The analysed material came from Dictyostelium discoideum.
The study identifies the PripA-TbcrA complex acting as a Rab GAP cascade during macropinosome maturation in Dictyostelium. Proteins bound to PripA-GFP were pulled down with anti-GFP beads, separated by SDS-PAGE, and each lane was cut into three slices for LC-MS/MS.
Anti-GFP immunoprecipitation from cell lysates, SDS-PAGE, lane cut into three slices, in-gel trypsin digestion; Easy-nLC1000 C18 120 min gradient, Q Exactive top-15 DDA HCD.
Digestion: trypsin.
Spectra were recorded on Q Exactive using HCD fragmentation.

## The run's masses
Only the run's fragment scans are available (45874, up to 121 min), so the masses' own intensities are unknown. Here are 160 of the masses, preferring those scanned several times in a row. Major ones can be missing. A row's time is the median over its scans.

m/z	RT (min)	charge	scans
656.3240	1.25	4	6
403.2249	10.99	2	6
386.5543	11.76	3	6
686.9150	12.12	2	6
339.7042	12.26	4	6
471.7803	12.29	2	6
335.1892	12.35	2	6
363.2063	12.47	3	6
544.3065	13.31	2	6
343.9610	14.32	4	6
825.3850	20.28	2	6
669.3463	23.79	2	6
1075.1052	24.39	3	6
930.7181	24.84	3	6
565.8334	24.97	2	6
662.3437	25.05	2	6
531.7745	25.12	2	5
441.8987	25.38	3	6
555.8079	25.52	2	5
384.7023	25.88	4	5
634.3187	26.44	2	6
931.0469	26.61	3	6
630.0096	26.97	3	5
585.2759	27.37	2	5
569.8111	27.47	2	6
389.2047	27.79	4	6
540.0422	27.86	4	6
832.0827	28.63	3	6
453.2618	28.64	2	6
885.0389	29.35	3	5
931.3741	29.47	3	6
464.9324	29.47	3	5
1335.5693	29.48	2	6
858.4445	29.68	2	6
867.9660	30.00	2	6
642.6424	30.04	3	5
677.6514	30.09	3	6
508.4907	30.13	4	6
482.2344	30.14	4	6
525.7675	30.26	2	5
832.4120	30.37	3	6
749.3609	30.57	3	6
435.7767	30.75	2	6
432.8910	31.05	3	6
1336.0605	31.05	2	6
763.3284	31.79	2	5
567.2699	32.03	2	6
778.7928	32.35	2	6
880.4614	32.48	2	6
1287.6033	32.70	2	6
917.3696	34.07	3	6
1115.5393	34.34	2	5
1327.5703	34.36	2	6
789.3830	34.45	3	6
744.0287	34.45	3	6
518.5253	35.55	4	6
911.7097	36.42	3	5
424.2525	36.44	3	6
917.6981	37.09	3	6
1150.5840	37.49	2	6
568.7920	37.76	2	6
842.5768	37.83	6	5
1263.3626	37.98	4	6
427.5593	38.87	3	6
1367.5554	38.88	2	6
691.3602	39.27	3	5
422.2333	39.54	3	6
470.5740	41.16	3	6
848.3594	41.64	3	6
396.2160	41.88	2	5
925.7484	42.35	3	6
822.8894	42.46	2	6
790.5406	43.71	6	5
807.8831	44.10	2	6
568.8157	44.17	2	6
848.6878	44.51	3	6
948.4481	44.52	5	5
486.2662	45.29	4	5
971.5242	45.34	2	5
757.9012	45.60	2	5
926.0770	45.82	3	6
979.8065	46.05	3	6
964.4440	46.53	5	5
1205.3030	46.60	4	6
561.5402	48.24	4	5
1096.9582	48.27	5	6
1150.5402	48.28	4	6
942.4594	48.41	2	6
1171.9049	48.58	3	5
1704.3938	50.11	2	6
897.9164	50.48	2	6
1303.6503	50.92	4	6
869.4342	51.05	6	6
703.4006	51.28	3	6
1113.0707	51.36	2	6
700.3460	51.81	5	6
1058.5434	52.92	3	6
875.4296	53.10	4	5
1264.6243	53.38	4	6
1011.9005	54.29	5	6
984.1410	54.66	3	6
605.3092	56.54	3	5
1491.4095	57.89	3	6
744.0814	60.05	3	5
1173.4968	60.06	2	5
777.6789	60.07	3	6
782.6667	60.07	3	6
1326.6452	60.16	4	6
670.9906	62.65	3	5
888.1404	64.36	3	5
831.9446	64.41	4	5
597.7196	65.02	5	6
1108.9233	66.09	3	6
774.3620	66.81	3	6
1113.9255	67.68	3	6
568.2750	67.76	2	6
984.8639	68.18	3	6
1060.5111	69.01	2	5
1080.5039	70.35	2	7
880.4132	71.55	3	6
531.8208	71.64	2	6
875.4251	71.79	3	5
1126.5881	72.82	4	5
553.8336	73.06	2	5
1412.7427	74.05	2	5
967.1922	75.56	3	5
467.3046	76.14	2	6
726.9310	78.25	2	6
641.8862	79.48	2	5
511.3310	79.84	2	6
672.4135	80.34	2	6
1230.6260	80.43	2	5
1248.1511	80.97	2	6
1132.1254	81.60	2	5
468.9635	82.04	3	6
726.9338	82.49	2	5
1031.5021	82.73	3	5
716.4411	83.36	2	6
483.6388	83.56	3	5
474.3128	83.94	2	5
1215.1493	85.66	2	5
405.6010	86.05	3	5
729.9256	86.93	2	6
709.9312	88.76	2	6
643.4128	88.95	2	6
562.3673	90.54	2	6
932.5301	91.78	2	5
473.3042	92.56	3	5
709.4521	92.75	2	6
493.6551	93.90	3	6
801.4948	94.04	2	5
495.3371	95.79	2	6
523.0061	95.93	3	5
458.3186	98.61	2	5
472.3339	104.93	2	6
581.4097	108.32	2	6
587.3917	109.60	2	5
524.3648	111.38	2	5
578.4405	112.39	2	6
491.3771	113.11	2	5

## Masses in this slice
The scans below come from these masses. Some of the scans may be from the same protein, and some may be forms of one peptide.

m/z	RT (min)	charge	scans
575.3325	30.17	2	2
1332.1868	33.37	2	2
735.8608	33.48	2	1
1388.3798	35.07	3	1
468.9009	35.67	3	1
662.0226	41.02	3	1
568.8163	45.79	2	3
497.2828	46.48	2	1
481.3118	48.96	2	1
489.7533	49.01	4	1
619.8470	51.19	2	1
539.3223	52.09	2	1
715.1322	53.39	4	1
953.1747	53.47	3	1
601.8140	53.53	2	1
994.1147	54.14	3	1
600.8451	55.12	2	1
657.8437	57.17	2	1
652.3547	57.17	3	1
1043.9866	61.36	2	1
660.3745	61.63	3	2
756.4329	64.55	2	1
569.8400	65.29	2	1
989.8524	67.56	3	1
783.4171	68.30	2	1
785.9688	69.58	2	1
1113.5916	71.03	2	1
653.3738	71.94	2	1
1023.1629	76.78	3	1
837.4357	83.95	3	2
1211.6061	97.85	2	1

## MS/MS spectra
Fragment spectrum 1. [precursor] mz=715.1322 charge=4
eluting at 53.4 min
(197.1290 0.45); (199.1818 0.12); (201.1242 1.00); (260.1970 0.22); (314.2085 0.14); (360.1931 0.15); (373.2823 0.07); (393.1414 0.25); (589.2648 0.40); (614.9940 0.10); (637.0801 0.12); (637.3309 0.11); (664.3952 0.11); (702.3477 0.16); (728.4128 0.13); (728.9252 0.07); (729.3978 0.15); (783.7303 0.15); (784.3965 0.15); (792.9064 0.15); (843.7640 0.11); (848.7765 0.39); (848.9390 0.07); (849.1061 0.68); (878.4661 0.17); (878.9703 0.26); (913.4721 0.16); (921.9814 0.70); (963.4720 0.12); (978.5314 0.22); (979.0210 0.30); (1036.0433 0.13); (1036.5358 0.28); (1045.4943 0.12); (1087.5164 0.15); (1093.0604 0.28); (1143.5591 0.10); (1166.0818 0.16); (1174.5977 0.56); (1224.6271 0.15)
Peak identities: 260.1970 y2, 373.2823 y3, 728.4128 y12++, 878.4661 y15++, 921.9814 y16++, 614.9940 y16+++, 978.5314 y17++, 1036.0433 y18++, 1093.0604 y19++, 1174.5977 y20++, 848.7765 y22+++, 201.1242 b2, 314.2085 b3, 913.4721 y16-NH3++, 1166.0818 y20-NH3++, 197.1290 int. PV, 360.1931 int. PVY, 393.1414 int. YND, 589.2648 int. PVYND, 702.3477 int. PVYNDL, 849.1061 y22+++ isotope, 878.9703 y15++ isotope, 1036.5358 y18++ isotope
First choice: SLLPVYNDLSGNEESKRPENLEILK
P(correct): 0.40

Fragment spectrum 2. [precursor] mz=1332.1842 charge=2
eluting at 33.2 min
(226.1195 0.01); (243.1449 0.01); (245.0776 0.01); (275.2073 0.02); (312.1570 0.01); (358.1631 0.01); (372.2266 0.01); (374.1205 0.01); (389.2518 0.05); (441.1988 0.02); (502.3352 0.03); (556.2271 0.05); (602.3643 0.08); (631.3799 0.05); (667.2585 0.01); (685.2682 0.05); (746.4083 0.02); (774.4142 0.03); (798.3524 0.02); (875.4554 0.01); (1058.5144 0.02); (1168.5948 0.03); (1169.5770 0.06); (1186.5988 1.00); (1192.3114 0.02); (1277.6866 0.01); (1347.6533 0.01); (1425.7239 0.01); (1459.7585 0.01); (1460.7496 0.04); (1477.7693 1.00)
Peak identities: none made
First choice: no peptide assigned

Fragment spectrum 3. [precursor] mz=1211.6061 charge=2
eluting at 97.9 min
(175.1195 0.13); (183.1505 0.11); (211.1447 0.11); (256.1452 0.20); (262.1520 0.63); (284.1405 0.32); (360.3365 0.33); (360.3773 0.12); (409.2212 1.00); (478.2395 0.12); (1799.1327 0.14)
Peak identities: 175.1195 y1, 262.1520 y2, 409.2212 y3
First choice: M[Oxidation]STSSVPSLTYFQGRGLGQFSR
P(correct): 0.35
Source protein: Putative glutathione S-transferase alpha-2 (gsta2-1, Q556G3), if the peptide is right

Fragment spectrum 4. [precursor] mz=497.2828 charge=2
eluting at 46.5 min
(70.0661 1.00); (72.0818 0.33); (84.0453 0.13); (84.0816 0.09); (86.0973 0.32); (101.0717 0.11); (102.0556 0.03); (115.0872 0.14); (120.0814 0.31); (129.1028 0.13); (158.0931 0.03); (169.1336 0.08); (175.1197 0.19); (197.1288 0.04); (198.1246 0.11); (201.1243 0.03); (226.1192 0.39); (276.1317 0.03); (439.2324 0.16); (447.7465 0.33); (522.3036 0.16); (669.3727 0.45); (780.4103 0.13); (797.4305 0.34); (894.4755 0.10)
Peak identities: 175.1197 y1, 522.3036 y4, 669.3727 y5, 797.4305 y6, 447.7465 y7++, 197.1288 b2, 158.0931 y1-NH3, 780.4103 y6-NH3, 439.2324 y7-NH3++, 169.1336 a2, 198.1246 int. PQ-CO, 226.1192 int. PQ, 70.0661 imm P, 72.0818 imm V, 84.0453 imm Q-NH3, 86.0973 imm L/I, 101.0717 imm Q, 120.0814 imm F
First choice: VPQFSFIR
P(correct): 0.99
Source protein: Multifunctional protein pyr1-3 (pyr1-3, P20054)

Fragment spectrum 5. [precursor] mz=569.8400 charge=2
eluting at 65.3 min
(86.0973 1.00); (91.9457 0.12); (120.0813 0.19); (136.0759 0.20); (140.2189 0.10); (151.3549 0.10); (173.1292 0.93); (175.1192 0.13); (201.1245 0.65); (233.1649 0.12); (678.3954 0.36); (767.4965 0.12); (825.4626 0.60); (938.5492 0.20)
Peak identities: 175.1192 y1, 678.3954 y5, 825.4626 y6, 938.5492 y7, 201.1245 b2, 173.1292 a2, 86.0973 imm L/I, 120.0813 imm F, 136.0759 imm Y
First choice: SLLFNLLYR
P(correct): 0.99
Source protein: Leucine-rich repeat-containing protein (DDB_G0282263, Q54SR9)

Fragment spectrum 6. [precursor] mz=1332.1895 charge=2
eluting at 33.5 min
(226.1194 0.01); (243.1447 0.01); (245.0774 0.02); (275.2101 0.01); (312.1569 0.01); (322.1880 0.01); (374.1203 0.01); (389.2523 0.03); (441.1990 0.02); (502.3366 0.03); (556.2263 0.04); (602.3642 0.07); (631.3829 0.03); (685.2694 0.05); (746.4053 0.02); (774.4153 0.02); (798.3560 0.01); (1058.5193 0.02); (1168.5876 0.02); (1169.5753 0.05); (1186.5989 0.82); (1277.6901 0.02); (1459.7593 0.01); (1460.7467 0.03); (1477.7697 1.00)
Peak identities: none made
First choice: unassigned

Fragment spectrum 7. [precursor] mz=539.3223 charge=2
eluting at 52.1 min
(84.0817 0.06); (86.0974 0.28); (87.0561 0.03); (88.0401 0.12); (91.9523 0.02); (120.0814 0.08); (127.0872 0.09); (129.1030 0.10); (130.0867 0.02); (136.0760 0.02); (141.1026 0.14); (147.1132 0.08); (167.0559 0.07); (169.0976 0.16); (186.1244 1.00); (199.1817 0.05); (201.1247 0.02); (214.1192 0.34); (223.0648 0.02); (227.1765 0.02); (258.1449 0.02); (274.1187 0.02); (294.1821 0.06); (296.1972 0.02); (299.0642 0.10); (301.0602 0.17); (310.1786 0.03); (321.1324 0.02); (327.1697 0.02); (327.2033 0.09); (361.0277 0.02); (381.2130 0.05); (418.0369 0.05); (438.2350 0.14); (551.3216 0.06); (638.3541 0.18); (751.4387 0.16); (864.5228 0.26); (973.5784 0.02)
Peak identities: 147.1132 y1, 294.1821 y2, 381.2130 y3, 438.2350 y4, 551.3216 y5, 638.3541 y6, 751.4387 y7, 864.5228 y8, 214.1192 b2, 327.2033 b3, 129.1030 y1-H2O, 130.0867 y1-NH3, 310.1786 b3-NH3, 87.0561 a1, 186.1244 a2, 199.1817 int. LL-CO, 201.1247 int. LS, 227.1765 int. LL, 258.1449 int. SIG, 84.0817 imm K-NH3, 86.0974 imm L/I, 120.0814 imm F
First choice: NVLLSIGSFK
P(correct): 0.99
Source protein: Multifunctional protein pyr1-3 (pyr1-3, P20054)

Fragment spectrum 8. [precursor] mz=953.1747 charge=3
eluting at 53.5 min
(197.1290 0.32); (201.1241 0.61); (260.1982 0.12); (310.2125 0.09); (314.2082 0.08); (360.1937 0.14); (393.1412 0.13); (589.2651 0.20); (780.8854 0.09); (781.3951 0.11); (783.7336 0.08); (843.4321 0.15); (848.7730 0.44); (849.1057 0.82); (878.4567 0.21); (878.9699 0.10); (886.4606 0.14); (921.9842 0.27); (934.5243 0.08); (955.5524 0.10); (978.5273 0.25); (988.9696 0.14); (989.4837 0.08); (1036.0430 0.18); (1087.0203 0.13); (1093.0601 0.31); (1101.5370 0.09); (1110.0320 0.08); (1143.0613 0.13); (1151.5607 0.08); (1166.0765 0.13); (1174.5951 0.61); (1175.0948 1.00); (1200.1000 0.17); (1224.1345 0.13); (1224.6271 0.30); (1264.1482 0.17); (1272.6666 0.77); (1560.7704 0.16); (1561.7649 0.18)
Peak identities: 260.1982 y2, 955.5524 y8, 921.9842 y16++, 978.5273 y17++, 1036.0430 y18++, 1093.0601 y19++, 1174.5951 y20++, 1224.1345 y21++, 1272.6666 y22++, 848.7730 y22+++, 201.1241 b2, 314.2082 b3, 1166.0765 y20-NH3++, 1264.1482 y22-NH3++, 197.1290 int. PV, 310.2125 int. LPV, 360.1937 int. PVY, 393.1412 int. YND, 589.2651 int. PVYND, 849.1057 y22+++ isotope, 1175.0948 y20++ isotope, 1224.6271 y21++ isotope
First choice: SLLPVYNDLSGNEESKRPENLEILK
P(correct): 0.40

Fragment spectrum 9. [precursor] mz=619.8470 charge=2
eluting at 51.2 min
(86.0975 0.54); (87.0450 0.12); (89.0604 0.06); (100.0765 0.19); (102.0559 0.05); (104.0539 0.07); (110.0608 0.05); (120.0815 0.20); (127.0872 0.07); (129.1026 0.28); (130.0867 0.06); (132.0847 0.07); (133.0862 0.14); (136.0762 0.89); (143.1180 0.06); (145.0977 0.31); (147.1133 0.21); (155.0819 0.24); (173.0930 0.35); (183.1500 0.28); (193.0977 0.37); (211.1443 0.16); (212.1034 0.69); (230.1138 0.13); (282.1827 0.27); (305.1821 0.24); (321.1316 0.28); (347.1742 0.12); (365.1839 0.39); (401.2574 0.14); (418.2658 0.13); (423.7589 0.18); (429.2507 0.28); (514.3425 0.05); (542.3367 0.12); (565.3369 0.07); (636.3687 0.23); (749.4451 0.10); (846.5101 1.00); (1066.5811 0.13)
Peak identities: 147.1133 y1, 305.1821 y3, 418.2658 y4, 565.3369 y5, 636.3687 y6, 846.5101 y8, 423.7589 y8++, 1066.5811 y10, 173.0930 b2, 230.1138 b3, 129.1026 y1-H2O, 130.0867 y1-NH3, 155.0819 b2-H2O, 212.1034 b3-H2O, 145.0977 a2, 183.1500 int. PL-CO, 211.1443 int. PL, 282.1827 int. PLA, 429.2507 int. PLAF, 542.3367 int. PLAFI, 86.0975 imm L/I, 120.0815 imm F, 136.0762 imm Y
First choice: ATGYPLAFISAK
P(correct): 0.99
Source protein: Multifunctional protein pyr1-3 (pyr1-3, P20054)

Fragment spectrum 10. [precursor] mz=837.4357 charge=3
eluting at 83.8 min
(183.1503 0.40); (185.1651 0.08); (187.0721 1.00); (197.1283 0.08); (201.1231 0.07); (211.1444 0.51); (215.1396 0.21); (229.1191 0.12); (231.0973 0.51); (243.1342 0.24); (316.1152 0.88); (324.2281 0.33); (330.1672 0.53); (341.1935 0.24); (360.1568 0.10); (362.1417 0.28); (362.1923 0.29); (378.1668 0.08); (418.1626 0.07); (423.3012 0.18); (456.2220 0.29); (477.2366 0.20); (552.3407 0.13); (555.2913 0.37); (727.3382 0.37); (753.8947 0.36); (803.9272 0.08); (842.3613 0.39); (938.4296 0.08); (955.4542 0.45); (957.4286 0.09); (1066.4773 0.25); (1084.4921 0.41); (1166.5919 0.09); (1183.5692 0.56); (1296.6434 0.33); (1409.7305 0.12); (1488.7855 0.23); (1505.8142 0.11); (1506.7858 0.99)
Peak identities: none made
First choice: no peptide assigned

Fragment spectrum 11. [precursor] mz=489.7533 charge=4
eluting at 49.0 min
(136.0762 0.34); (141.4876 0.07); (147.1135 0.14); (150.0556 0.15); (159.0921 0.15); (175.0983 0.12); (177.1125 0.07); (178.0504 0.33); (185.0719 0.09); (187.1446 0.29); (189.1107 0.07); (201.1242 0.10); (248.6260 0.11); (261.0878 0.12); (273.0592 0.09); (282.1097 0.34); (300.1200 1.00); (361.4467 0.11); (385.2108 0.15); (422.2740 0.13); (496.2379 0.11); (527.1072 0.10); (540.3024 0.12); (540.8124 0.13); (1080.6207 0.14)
Peak identities: none made
First choice: no peptide assigned

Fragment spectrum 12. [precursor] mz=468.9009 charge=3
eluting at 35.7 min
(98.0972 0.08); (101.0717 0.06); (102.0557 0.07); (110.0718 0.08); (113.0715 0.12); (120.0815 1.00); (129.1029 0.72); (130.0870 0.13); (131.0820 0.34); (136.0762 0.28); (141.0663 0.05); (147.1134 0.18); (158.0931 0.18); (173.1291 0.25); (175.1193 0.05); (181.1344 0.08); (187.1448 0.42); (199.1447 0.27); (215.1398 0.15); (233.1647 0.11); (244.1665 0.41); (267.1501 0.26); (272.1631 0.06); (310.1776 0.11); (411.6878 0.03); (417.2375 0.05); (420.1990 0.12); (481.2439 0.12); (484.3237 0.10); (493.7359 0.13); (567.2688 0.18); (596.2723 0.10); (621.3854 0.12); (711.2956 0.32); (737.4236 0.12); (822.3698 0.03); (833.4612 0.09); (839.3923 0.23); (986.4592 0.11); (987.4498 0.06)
Peak identities: 175.1193 y1, 839.3923 y7, 420.1990 y7++, 986.4592 y8, 493.7359 y8++, 158.0931 y1-NH3, 822.3698 y7-NH3, 411.6878 y7-NH3++, 233.1647 a2, 272.1631 int. IGT, 102.0557 imm E, 120.0815 imm F, 136.0762 imm Y
First choice: FIGTFTGYVDER
P(correct): 0.30
Source protein: Uncharacterized protein (DDB_G0286265, Q54M14), if the peptide is right

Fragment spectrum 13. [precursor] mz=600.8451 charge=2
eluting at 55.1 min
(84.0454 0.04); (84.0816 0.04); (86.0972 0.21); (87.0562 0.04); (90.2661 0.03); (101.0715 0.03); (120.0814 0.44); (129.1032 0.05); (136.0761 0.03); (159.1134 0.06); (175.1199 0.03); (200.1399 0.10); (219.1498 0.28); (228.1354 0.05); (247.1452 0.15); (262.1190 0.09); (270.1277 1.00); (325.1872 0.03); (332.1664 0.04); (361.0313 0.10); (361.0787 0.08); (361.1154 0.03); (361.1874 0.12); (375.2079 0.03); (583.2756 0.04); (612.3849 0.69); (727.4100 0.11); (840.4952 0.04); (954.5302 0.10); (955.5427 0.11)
Peak identities: 175.1199 y1, 612.3849 y5, 727.4100 y6, 840.4952 y7, 954.5302 y8, 247.1452 b2, 361.1874 b3, 219.1498 a2, 200.1399 int. NL-CO, 228.1354 int. NL, 262.1190 int. FN, 325.1872 int. PIN, 86.0972 imm L/I, 87.0562 imm N, 120.0814 imm F
First choice: VFNLDPINIR
P(correct): 0.99
Source protein: ubiquitinyl hydrolase 1 (DDB_G0293770, Q54BB6)

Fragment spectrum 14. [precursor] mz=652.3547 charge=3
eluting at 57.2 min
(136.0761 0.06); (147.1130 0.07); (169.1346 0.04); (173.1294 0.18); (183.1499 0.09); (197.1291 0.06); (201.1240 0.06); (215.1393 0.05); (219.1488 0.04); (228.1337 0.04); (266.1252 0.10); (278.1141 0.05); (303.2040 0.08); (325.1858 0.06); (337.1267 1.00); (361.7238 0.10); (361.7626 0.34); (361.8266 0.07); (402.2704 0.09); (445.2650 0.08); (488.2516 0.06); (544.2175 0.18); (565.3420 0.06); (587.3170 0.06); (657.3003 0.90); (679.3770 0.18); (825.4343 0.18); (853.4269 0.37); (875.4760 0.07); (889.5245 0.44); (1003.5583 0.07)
Peak identities: 147.1130 y1, 303.2040 y3, 402.2704 y4, 565.3420 y5, 679.3770 y6, 889.5245 y8, 445.2650 y8++, 1003.5583 y9, 266.1252 b2, 544.2175 b4, 657.3003 b5, 853.4269 b7, 169.1346 int. PV-CO, 197.1291 int. PV, 228.1337 int. IN, 278.1141 int. NY, 325.1858 int. NPI, 488.2516 int. PINY, 587.3170 int. PINYV, 136.0761 imm Y
First choice: HQYDLPVVNPINYVGVK
P(correct): 0.99
Source protein: Multifunctional protein pyr1-3 (pyr1-3, P20054)

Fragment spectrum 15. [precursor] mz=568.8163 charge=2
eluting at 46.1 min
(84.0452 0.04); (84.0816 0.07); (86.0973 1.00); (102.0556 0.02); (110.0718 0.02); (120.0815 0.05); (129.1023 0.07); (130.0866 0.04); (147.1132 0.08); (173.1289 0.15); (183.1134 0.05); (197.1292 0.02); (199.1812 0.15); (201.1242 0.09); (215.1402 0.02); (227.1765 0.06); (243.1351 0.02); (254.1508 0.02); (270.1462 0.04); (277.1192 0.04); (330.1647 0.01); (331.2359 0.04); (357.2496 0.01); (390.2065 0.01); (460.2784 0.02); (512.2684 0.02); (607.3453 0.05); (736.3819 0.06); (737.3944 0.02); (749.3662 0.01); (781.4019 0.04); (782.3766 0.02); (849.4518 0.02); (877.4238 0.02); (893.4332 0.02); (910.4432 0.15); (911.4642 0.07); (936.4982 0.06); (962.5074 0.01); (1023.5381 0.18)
Peak identities: 147.1132 y1, 331.2359 y3, 460.2784 y4, 607.3453 y5, 736.3819 y6, 936.4982 y8, 1023.5381 y9, 512.2684 y9++, 201.1242 b2, 129.1023 y1-H2O, 130.0866 y1-NH3, 183.1134 b2-H2O, 270.1462 b3-H2O, 173.1289 a2, 215.1402 int. LE-CO, 243.1351 int. LE, 277.1192 int. EF, 330.1647 int. SLE, 390.2065 int. LEF, 84.0452 imm E-H2O, 84.0816 imm K-NH3, 86.0973 imm L/I, 102.0556 imm E, 120.0815 imm F
First choice: ISSLEFELAK
P(correct): 0.99
Source protein: Myotubularin phosphatase domain-containing protein (DDB_G0281845, Q54TD5)

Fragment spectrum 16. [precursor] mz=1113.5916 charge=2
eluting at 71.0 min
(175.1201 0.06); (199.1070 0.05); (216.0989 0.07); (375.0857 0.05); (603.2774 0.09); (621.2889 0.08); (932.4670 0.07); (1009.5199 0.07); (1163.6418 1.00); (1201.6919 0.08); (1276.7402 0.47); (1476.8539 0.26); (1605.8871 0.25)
Peak identities: 175.1201 y1, 1163.6418 y10, 1276.7402 y11, 1476.8539 y13, 1605.8871 y14, 621.2889 b5, 603.2774 b5-H2O, 199.1070 int. PT, 216.0989 int. TN
First choice: EYTNIESILPTTNVLYVTR
P(correct): 0.90
Source protein: Multifunctional protein pyr1-3 (pyr1-3, P20054)

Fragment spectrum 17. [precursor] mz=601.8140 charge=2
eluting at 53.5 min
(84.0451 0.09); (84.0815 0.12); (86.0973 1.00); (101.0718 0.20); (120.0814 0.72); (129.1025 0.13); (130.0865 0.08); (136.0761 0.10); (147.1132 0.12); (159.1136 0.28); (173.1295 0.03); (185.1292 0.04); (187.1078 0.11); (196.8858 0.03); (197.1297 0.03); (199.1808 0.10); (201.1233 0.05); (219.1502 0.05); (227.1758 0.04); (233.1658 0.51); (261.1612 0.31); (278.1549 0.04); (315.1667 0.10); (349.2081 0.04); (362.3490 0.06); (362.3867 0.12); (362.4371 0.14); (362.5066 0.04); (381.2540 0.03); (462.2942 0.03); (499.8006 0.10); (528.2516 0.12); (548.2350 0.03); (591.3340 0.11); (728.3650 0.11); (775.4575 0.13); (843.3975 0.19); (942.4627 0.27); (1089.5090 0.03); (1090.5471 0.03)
Peak identities: 147.1132 y1, 278.1549 y2, 528.2516 y4, 728.3650 y6, 843.3975 y7, 942.4627 y8, 261.1612 b2, 129.1025 y1-H2O, 130.0865 y1-NH3, 233.1658 a2, 173.1295 int. SL-CO, 201.1233 int. SL, 84.0815 imm K-NH3, 86.0973 imm L/I, 120.0814 imm F, 136.0761 imm Y
First choice: LFVDSLSYMK
P(correct): 0.99
Source protein: Multifunctional protein pyr1-3 (pyr1-3, P20054)
Probably mixed in: SVQLAIEITTK, charge 2, m/z 601.86; its peaks: 187.1078 b2, 315.1667 b3, 349.2081 y3, 462.2942 y4, 591.3340 y5, 775.4575 y7

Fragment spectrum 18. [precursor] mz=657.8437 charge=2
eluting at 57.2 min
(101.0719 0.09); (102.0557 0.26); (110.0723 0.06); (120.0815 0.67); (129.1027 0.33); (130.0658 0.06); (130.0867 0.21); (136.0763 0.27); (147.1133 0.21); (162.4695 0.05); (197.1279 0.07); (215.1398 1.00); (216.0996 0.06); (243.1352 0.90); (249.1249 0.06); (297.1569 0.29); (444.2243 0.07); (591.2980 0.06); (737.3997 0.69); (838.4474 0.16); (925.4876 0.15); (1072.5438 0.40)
Peak identities: 147.1133 y1, 737.3997 y6, 838.4474 y7, 925.4876 y8, 1072.5438 y9, 243.1352 b2, 129.1027 y1-H2O, 130.0867 y1-NH3, 215.1398 a2, 297.1569 int. PAQ, 444.2243 int. PAQF, 591.2980 int. PAQFF, 101.0719 imm Q, 102.0557 imm E, 120.0815 imm F
First choice: IEFSTPAQFFK
P(correct): 0.99
Source protein: Alpha-mannosidase G (manG, Q54K67)

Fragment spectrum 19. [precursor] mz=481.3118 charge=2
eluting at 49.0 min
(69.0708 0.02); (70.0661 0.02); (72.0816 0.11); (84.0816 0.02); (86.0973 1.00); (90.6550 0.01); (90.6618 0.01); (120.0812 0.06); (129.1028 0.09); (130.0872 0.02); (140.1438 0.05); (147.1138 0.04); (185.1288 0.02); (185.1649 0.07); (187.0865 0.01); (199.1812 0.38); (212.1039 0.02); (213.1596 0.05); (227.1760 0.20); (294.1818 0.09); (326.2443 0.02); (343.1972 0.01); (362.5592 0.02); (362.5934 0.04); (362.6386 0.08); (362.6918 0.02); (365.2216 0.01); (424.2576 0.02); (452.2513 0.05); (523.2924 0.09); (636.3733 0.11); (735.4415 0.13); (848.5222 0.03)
Peak identities: 147.1138 y1, 294.1818 y2, 365.2216 y3, 452.2513 y4, 523.2924 y5, 636.3733 y6, 735.4415 y7, 848.5222 y8, 227.1760 b2, 326.2443 b3, 129.1028 y1-H2O, 130.0872 y1-NH3, 199.1812 a2, 185.1288 int. LA, 185.1649 int. LV-CO, 213.1596 int. LV, 343.1972 int. LASA, 72.0816 imm V, 84.0816 imm K-NH3, 86.0973 imm L/I, 120.0812 imm F
First choice: ILVLASAFK
P(correct): 0.99
Source protein: Multifunctional protein pyr1-3 (pyr1-3, P20054)

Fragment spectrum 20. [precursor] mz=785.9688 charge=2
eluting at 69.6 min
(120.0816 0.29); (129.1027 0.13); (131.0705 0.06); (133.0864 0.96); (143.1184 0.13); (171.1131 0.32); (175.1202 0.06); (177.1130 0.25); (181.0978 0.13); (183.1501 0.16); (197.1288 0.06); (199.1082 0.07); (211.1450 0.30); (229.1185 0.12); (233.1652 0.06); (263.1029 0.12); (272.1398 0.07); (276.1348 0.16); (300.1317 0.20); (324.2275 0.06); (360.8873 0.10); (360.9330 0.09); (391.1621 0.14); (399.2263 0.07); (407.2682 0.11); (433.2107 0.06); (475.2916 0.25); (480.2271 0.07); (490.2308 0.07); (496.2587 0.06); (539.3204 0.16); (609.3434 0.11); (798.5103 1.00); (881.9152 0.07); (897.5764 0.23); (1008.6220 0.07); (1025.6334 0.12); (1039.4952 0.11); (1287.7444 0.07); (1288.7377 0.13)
Peak identities: 475.2916 y4, 798.5103 y7, 897.5764 y8, 1025.6334 y9, 1287.7444 y11, 171.1131 b2, 399.2263 b4, 129.1027 y1-H2O, 1008.6220 y9-NH3, 143.1184 a2, 324.2275 int. PLI, 391.1621 int. DFQ, 490.2308 int. DFQV, 539.3204 int. PLITN, 120.0816 imm F
First choice: VAIDFQVPLITNIK
P(correct): 0.99
Source protein: Multifunctional protein pyr1-3 (pyr1-3, P20054)

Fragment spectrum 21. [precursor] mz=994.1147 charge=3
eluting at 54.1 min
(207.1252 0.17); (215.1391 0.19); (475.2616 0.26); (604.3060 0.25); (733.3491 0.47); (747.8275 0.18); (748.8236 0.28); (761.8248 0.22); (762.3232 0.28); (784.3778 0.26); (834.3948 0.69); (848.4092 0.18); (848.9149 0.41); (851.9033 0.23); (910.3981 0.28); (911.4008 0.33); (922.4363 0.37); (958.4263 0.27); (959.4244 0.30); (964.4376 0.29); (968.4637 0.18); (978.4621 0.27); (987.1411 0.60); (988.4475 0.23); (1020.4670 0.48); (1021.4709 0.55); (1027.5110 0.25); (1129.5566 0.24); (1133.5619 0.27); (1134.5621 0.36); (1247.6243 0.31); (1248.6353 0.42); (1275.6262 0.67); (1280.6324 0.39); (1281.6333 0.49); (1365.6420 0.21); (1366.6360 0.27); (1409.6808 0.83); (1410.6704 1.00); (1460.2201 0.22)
Peak identities: none made
First choice: unidentified

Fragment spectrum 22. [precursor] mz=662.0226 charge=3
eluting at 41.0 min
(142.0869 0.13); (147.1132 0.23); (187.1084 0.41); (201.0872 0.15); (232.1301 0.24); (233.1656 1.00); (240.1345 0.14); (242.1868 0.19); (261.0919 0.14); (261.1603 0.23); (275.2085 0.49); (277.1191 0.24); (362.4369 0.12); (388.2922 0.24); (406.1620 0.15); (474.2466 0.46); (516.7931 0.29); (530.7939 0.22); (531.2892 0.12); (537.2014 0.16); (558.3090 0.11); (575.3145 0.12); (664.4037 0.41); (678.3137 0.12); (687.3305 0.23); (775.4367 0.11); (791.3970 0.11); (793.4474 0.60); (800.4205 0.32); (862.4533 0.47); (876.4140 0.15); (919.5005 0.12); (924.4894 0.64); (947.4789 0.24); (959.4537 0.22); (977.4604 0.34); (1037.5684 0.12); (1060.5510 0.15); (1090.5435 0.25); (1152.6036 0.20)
Peak identities: 664.4037 y5, 793.4474 y6, 1037.5684 y8, 1152.6036 y9, 947.4789 b8, 474.2466 b8++, 775.4367 y6-H2O
First choice: FNDTIKIN[Deamidated]PFEIKTFR
P(correct): 0.25
Runners-up: FN[Deamidated]DTIKINPFEIKTFR, probability 0.10
Same sequence; the site is what is uncertain.
Source protein: Alpha-mannosidase G (manG, Q54K67), if the peptide is right

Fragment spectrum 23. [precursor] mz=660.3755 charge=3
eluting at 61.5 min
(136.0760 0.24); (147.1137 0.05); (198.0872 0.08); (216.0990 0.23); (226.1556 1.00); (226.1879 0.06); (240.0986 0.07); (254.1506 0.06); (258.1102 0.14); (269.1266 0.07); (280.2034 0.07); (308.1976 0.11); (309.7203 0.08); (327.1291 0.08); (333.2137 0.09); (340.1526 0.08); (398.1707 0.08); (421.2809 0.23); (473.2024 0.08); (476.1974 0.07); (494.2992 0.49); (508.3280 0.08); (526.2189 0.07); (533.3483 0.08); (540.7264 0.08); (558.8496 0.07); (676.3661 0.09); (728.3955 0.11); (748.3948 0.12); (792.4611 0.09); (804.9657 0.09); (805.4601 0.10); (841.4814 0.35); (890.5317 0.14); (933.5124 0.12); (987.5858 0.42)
Peak identities: none made
First choice: unidentified

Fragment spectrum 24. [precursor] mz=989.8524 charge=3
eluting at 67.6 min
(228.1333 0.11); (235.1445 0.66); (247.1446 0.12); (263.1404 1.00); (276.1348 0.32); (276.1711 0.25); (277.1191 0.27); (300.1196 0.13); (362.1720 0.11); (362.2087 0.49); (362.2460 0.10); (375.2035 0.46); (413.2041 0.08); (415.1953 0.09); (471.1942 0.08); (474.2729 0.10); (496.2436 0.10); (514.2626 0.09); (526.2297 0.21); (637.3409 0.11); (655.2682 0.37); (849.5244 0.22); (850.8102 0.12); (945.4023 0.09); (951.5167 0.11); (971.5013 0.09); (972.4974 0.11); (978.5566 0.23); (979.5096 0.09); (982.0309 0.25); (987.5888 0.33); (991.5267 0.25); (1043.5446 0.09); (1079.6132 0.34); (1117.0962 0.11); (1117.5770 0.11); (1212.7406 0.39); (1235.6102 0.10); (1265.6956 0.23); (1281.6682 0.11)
Peak identities: none made
First choice: none found

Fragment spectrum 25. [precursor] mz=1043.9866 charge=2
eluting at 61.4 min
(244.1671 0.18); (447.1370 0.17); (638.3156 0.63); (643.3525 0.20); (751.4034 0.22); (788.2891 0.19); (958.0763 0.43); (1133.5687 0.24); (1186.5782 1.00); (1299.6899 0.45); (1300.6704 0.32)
Peak identities: 244.1671 y2, 638.3156 y6, 751.4034 y7, 1186.5782 y11, 447.1370 b4
First choice: DSEDNNLINSSFLSGSYPK
P(correct): 0.90
Source protein: Protein P80 (p80, Q7YXD4)

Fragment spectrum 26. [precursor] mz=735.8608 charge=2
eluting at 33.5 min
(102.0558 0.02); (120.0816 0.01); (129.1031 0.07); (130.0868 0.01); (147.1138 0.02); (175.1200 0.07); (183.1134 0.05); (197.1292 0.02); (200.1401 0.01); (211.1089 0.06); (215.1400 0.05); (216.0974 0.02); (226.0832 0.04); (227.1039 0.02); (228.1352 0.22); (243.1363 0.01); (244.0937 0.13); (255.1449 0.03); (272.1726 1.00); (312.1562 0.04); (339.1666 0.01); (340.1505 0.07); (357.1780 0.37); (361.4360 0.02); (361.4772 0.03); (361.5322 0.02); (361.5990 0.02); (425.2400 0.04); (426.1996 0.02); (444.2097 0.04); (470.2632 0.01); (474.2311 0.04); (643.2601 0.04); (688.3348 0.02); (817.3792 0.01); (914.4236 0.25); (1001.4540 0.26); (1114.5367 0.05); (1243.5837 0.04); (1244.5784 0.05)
Peak identities: 175.1200 y1, 272.1726 y2, 474.2311 y4, 688.3348 y6, 817.3792 y7, 914.4236 y8, 1001.4540 y9, 1114.5367 y10, 1243.5837 y11, 228.1352 b2, 357.1780 b3, 470.2632 b4, 255.1449 y2-NH3, 211.1089 b2-NH3, 339.1666 b3-H2O, 340.1505 b3-NH3, 200.1401 a2, 215.1400 int. EI-CO, 216.0974 int. NE-CO, 226.0832 int. NE-H2O, 227.1039 int. PE, 243.1363 int. EI, 244.0937 int. NE, 444.2097 int. NEIS, 643.2601 int. PEVDSD, 102.0558 imm E, 1244.5784 y11 isotope
First choice: INEISPEVDSDPR
P(correct): 0.99
Source protein: Multifunctional protein pyr1-3 (pyr1-3, P20054)

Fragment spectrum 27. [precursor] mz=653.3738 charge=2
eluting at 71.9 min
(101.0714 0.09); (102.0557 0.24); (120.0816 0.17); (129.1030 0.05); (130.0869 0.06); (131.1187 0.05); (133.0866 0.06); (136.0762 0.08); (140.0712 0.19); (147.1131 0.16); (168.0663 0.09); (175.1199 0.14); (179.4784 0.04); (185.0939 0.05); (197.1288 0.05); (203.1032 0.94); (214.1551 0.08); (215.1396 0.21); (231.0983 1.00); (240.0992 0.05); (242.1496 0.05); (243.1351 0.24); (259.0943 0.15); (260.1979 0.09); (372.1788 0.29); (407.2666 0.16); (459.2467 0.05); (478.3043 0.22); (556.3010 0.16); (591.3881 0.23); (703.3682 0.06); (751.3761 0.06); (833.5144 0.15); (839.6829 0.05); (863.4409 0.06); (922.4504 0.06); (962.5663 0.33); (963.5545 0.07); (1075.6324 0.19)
Peak identities: 147.1131 y1, 260.1979 y2, 407.2666 y3, 478.3043 y4, 591.3881 y5, 833.5144 y7, 962.5663 y8, 231.0983 b2, 129.1030 y1-H2O, 130.0869 y1-NH3, 203.1032 a2, 215.1396 int. EI-CO, 243.1351 int. EI, 259.0943 int. EE, 372.1788 int. EIE, 102.0557 imm E, 120.0816 imm F
First choice: TEIEELIAFIK
P(correct): 0.99
Source protein: Leucine-rich repeat-containing protein (DDB_G0282263, Q54SR9)

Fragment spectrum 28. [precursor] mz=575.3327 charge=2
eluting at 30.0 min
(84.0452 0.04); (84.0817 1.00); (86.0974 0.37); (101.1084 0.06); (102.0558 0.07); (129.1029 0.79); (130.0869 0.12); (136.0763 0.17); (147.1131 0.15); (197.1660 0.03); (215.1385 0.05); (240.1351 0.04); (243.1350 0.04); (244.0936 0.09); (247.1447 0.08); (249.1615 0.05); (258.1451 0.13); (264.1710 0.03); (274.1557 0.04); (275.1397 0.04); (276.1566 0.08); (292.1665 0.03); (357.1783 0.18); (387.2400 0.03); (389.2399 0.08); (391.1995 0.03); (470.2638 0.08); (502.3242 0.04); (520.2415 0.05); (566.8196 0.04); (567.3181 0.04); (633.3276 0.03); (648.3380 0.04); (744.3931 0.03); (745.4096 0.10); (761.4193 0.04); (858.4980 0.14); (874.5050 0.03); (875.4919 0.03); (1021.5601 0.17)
Peak identities: 147.1131 y1, 276.1566 y2, 389.2399 y3, 502.3242 y4, 858.4980 y7, 1021.5601 y8, 292.1665 b2, 648.3380 b5, 761.4193 b6, 874.5050 b7, 129.1029 y1-H2O, 130.0869 y1-NH3, 258.1451 y2-H2O, 274.1557 b2-H2O, 275.1397 b2-NH3, 744.3931 b6-NH3, 101.1084 a1, 264.1710 a2, 566.8196 p-NH3++, 357.1783 int. NIE, 391.1995 int. YNI, 470.2638 int. NIEL, 520.2415 int. YNIE, 84.0452 imm E-H2O, 84.0817 imm K-NH3, 86.0974 imm L/I, 102.0558 imm E, 136.0763 imm Y, 567.3181 p-NH3++ isotope
First choice: KYNIELIEK
P(correct): 0.85
Runners-up: KYINELIEK, probability 0.10
Two adjacent residues could be the other way round.
Source protein: AAA+ ATPase, core domain-containing protein (DDB_G0273573, Q557G6)

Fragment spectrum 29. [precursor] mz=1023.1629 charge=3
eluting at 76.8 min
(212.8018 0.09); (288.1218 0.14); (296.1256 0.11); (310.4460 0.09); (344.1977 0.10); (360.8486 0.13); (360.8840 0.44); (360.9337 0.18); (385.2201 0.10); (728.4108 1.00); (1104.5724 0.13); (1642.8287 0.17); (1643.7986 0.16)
Peak identities: 385.2201 y3, 728.4108 y6, 1104.5724 y9, 1642.8287 y13, 344.1977 int. PVF
First choice: ETTGEPVFFSGDGVFYDINYVPVFTHK isolated at M+2
P(correct): 0.60
Source protein: Uncharacterized protein (DDB_G0267776, Q55G82), if the peptide is right

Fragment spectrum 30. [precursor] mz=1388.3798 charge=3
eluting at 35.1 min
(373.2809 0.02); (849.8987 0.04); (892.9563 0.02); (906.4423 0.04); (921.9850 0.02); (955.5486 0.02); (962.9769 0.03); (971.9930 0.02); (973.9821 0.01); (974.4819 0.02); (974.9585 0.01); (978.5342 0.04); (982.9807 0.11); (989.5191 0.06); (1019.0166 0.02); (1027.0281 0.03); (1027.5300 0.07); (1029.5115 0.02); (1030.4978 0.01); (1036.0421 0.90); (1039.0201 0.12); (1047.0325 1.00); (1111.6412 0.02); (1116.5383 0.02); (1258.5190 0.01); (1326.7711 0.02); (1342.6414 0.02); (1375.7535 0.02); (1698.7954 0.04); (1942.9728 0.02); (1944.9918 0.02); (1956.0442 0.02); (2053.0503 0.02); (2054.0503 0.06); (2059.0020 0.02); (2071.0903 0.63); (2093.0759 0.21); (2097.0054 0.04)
Peak identities: none made
First choice: none found

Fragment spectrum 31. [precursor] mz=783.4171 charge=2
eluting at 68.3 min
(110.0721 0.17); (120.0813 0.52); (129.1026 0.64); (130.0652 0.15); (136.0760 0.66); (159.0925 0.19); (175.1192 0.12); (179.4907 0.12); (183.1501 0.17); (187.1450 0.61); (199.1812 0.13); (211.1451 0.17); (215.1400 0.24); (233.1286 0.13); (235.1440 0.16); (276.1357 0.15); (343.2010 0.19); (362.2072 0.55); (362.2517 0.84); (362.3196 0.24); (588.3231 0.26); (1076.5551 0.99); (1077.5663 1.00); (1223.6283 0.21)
Peak identities: 175.1192 y1, 588.3231 y4, 1076.5551 y8, 1223.6283 y9, 215.1400 b2, 343.2010 b3, 187.1450 a2, 276.1357 int. QF, 120.0813 imm F, 136.0760 imm Y, 159.0925 imm W, 1077.5663 y8 isotope
First choice: TIQFPYLDQWVR
P(correct): 0.90
Source protein: Uncharacterized protein (DDB_G0288947, Q54I73)

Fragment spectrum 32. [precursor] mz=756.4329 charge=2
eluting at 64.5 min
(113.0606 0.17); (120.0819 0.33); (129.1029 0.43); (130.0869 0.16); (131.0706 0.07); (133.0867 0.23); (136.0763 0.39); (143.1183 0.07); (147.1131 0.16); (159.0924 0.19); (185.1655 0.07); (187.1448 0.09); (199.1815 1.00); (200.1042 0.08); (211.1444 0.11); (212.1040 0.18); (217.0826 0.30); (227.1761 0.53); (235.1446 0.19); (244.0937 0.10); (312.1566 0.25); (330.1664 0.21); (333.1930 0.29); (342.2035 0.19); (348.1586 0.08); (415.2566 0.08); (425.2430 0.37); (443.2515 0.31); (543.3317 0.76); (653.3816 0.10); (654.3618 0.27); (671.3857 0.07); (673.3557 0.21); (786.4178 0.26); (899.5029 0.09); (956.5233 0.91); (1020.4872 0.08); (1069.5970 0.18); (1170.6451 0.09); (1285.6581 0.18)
Peak identities: 147.1131 y1, 333.1930 y2, 543.3317 y4, 671.3857 y5, 786.4178 y6, 899.5029 y7, 956.5233 y8, 1170.6451 y10, 227.1761 b2, 342.2035 b3, 443.2515 b4, 129.1029 y1-H2O, 130.0869 y1-NH3, 654.3618 y5-NH3, 425.2430 b4-H2O, 199.1815 a2, 415.2566 a4, 211.1444 int. PL, 217.0826 int. DT, 244.0937 int. DQ, 312.1566 int. LDT-H2O, 330.1664 int. LDT, 159.0924 imm W
First choice: LLDTIGIDQPLWK
P(correct): 0.99
Source protein: Multifunctional protein pyr1-3 (pyr1-3, P20054)

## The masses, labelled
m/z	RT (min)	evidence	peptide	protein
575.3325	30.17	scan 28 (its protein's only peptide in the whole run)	KYNIELIEK	AAA+ ATPase, core domain-containing protein (Q557G6) (rests on one peptide)
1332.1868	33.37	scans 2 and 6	unknown	-
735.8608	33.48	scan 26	INEISPEVDSDPR	pyr1-3
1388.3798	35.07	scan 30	unknown	-
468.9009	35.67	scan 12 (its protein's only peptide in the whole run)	FIGTFTGYVDER (only a guess)	Uncharacterized protein (Q54M14), if the peptide is right (rests on one peptide)
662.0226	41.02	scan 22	FNDTIKIN[Deamidated]PFEIKTFR (only a guess)	manG, if the peptide is right
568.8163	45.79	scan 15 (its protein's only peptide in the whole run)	ISSLEFELAK	Myotubularin phosphatase domain-containing protein (Q54TD5) (rests on one peptide)
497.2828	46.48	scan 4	VPQFSFIR	pyr1-3
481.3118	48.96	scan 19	ILVLASAFK	pyr1-3
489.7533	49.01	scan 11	unknown	-
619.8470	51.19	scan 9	ATGYPLAFISAK	pyr1-3
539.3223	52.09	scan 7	NVLLSIGSFK	pyr1-3
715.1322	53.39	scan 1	SLLPVYNDLSGNEESKRPENLEILK (only a guess)	-
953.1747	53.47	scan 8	SLLPVYNDLSGNEESKRPENLEILK (only a guess)	-
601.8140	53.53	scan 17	LFVDSLSYMK	pyr1-3
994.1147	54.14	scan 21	unknown	-
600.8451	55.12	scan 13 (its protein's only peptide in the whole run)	VFNLDPINIR	ubiquitinyl hydrolase 1 (Q54BB6) (rests on one peptide)
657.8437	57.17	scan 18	IEFSTPAQFFK	manG
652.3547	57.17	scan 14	HQYDLPVVNPINYVGVK	pyr1-3
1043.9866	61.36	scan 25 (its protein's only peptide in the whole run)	DSEDNNLINSSFLSGSYPK	p80 (rests on one peptide)
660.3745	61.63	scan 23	unknown	-
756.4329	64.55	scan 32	LLDTIGIDQPLWK	pyr1-3
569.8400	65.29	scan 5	SLLFNLLYR	Leucine-rich repeat-containing protein (Q54SR9)
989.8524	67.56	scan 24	unknown	-
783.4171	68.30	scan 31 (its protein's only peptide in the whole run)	TIQFPYLDQWVR	Uncharacterized protein (Q54I73) (rests on one peptide)
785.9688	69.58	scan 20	VAIDFQVPLITNIK	pyr1-3
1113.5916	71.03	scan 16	EYTNIESILPTTNVLYVTR	pyr1-3
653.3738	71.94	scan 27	TEIEELIAFIK	Leucine-rich repeat-containing protein (Q54SR9)
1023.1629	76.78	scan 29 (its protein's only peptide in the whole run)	ETTGEPVFFSGDGVFYDINYVPVFTHK isolated at M+2 (uncertain)	Uncharacterized protein (Q55G82), if the peptide is right (rests on one peptide)
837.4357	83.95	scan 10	unknown	-
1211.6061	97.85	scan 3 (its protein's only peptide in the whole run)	M[Oxidation]STSSVPSLTYFQGRGLGQFSR (only a guess)	gsta2-1, if the peptide is right (rests on one peptide)

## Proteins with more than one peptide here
- Scans 4, 7, 9, 14, 16, 17, 19, 20, 26 and 32: 10 peptides of Multifunctional protein pyr1-3 (pyr1-3, P20054). These scans cover residues 708-719, 823-831, 1071-1083, 1262-1286, 1330-1339, 1427-1440, 1444-1453, 2127-2145 and 2187-2199 of its 2225 residues.
- Scans 5 and 27: 2 peptides of Leucine-rich repeat-containing protein (DDB_G0282263, Q54SR9). These scans cover residues 434-444 and 683-691 of its 874 residues.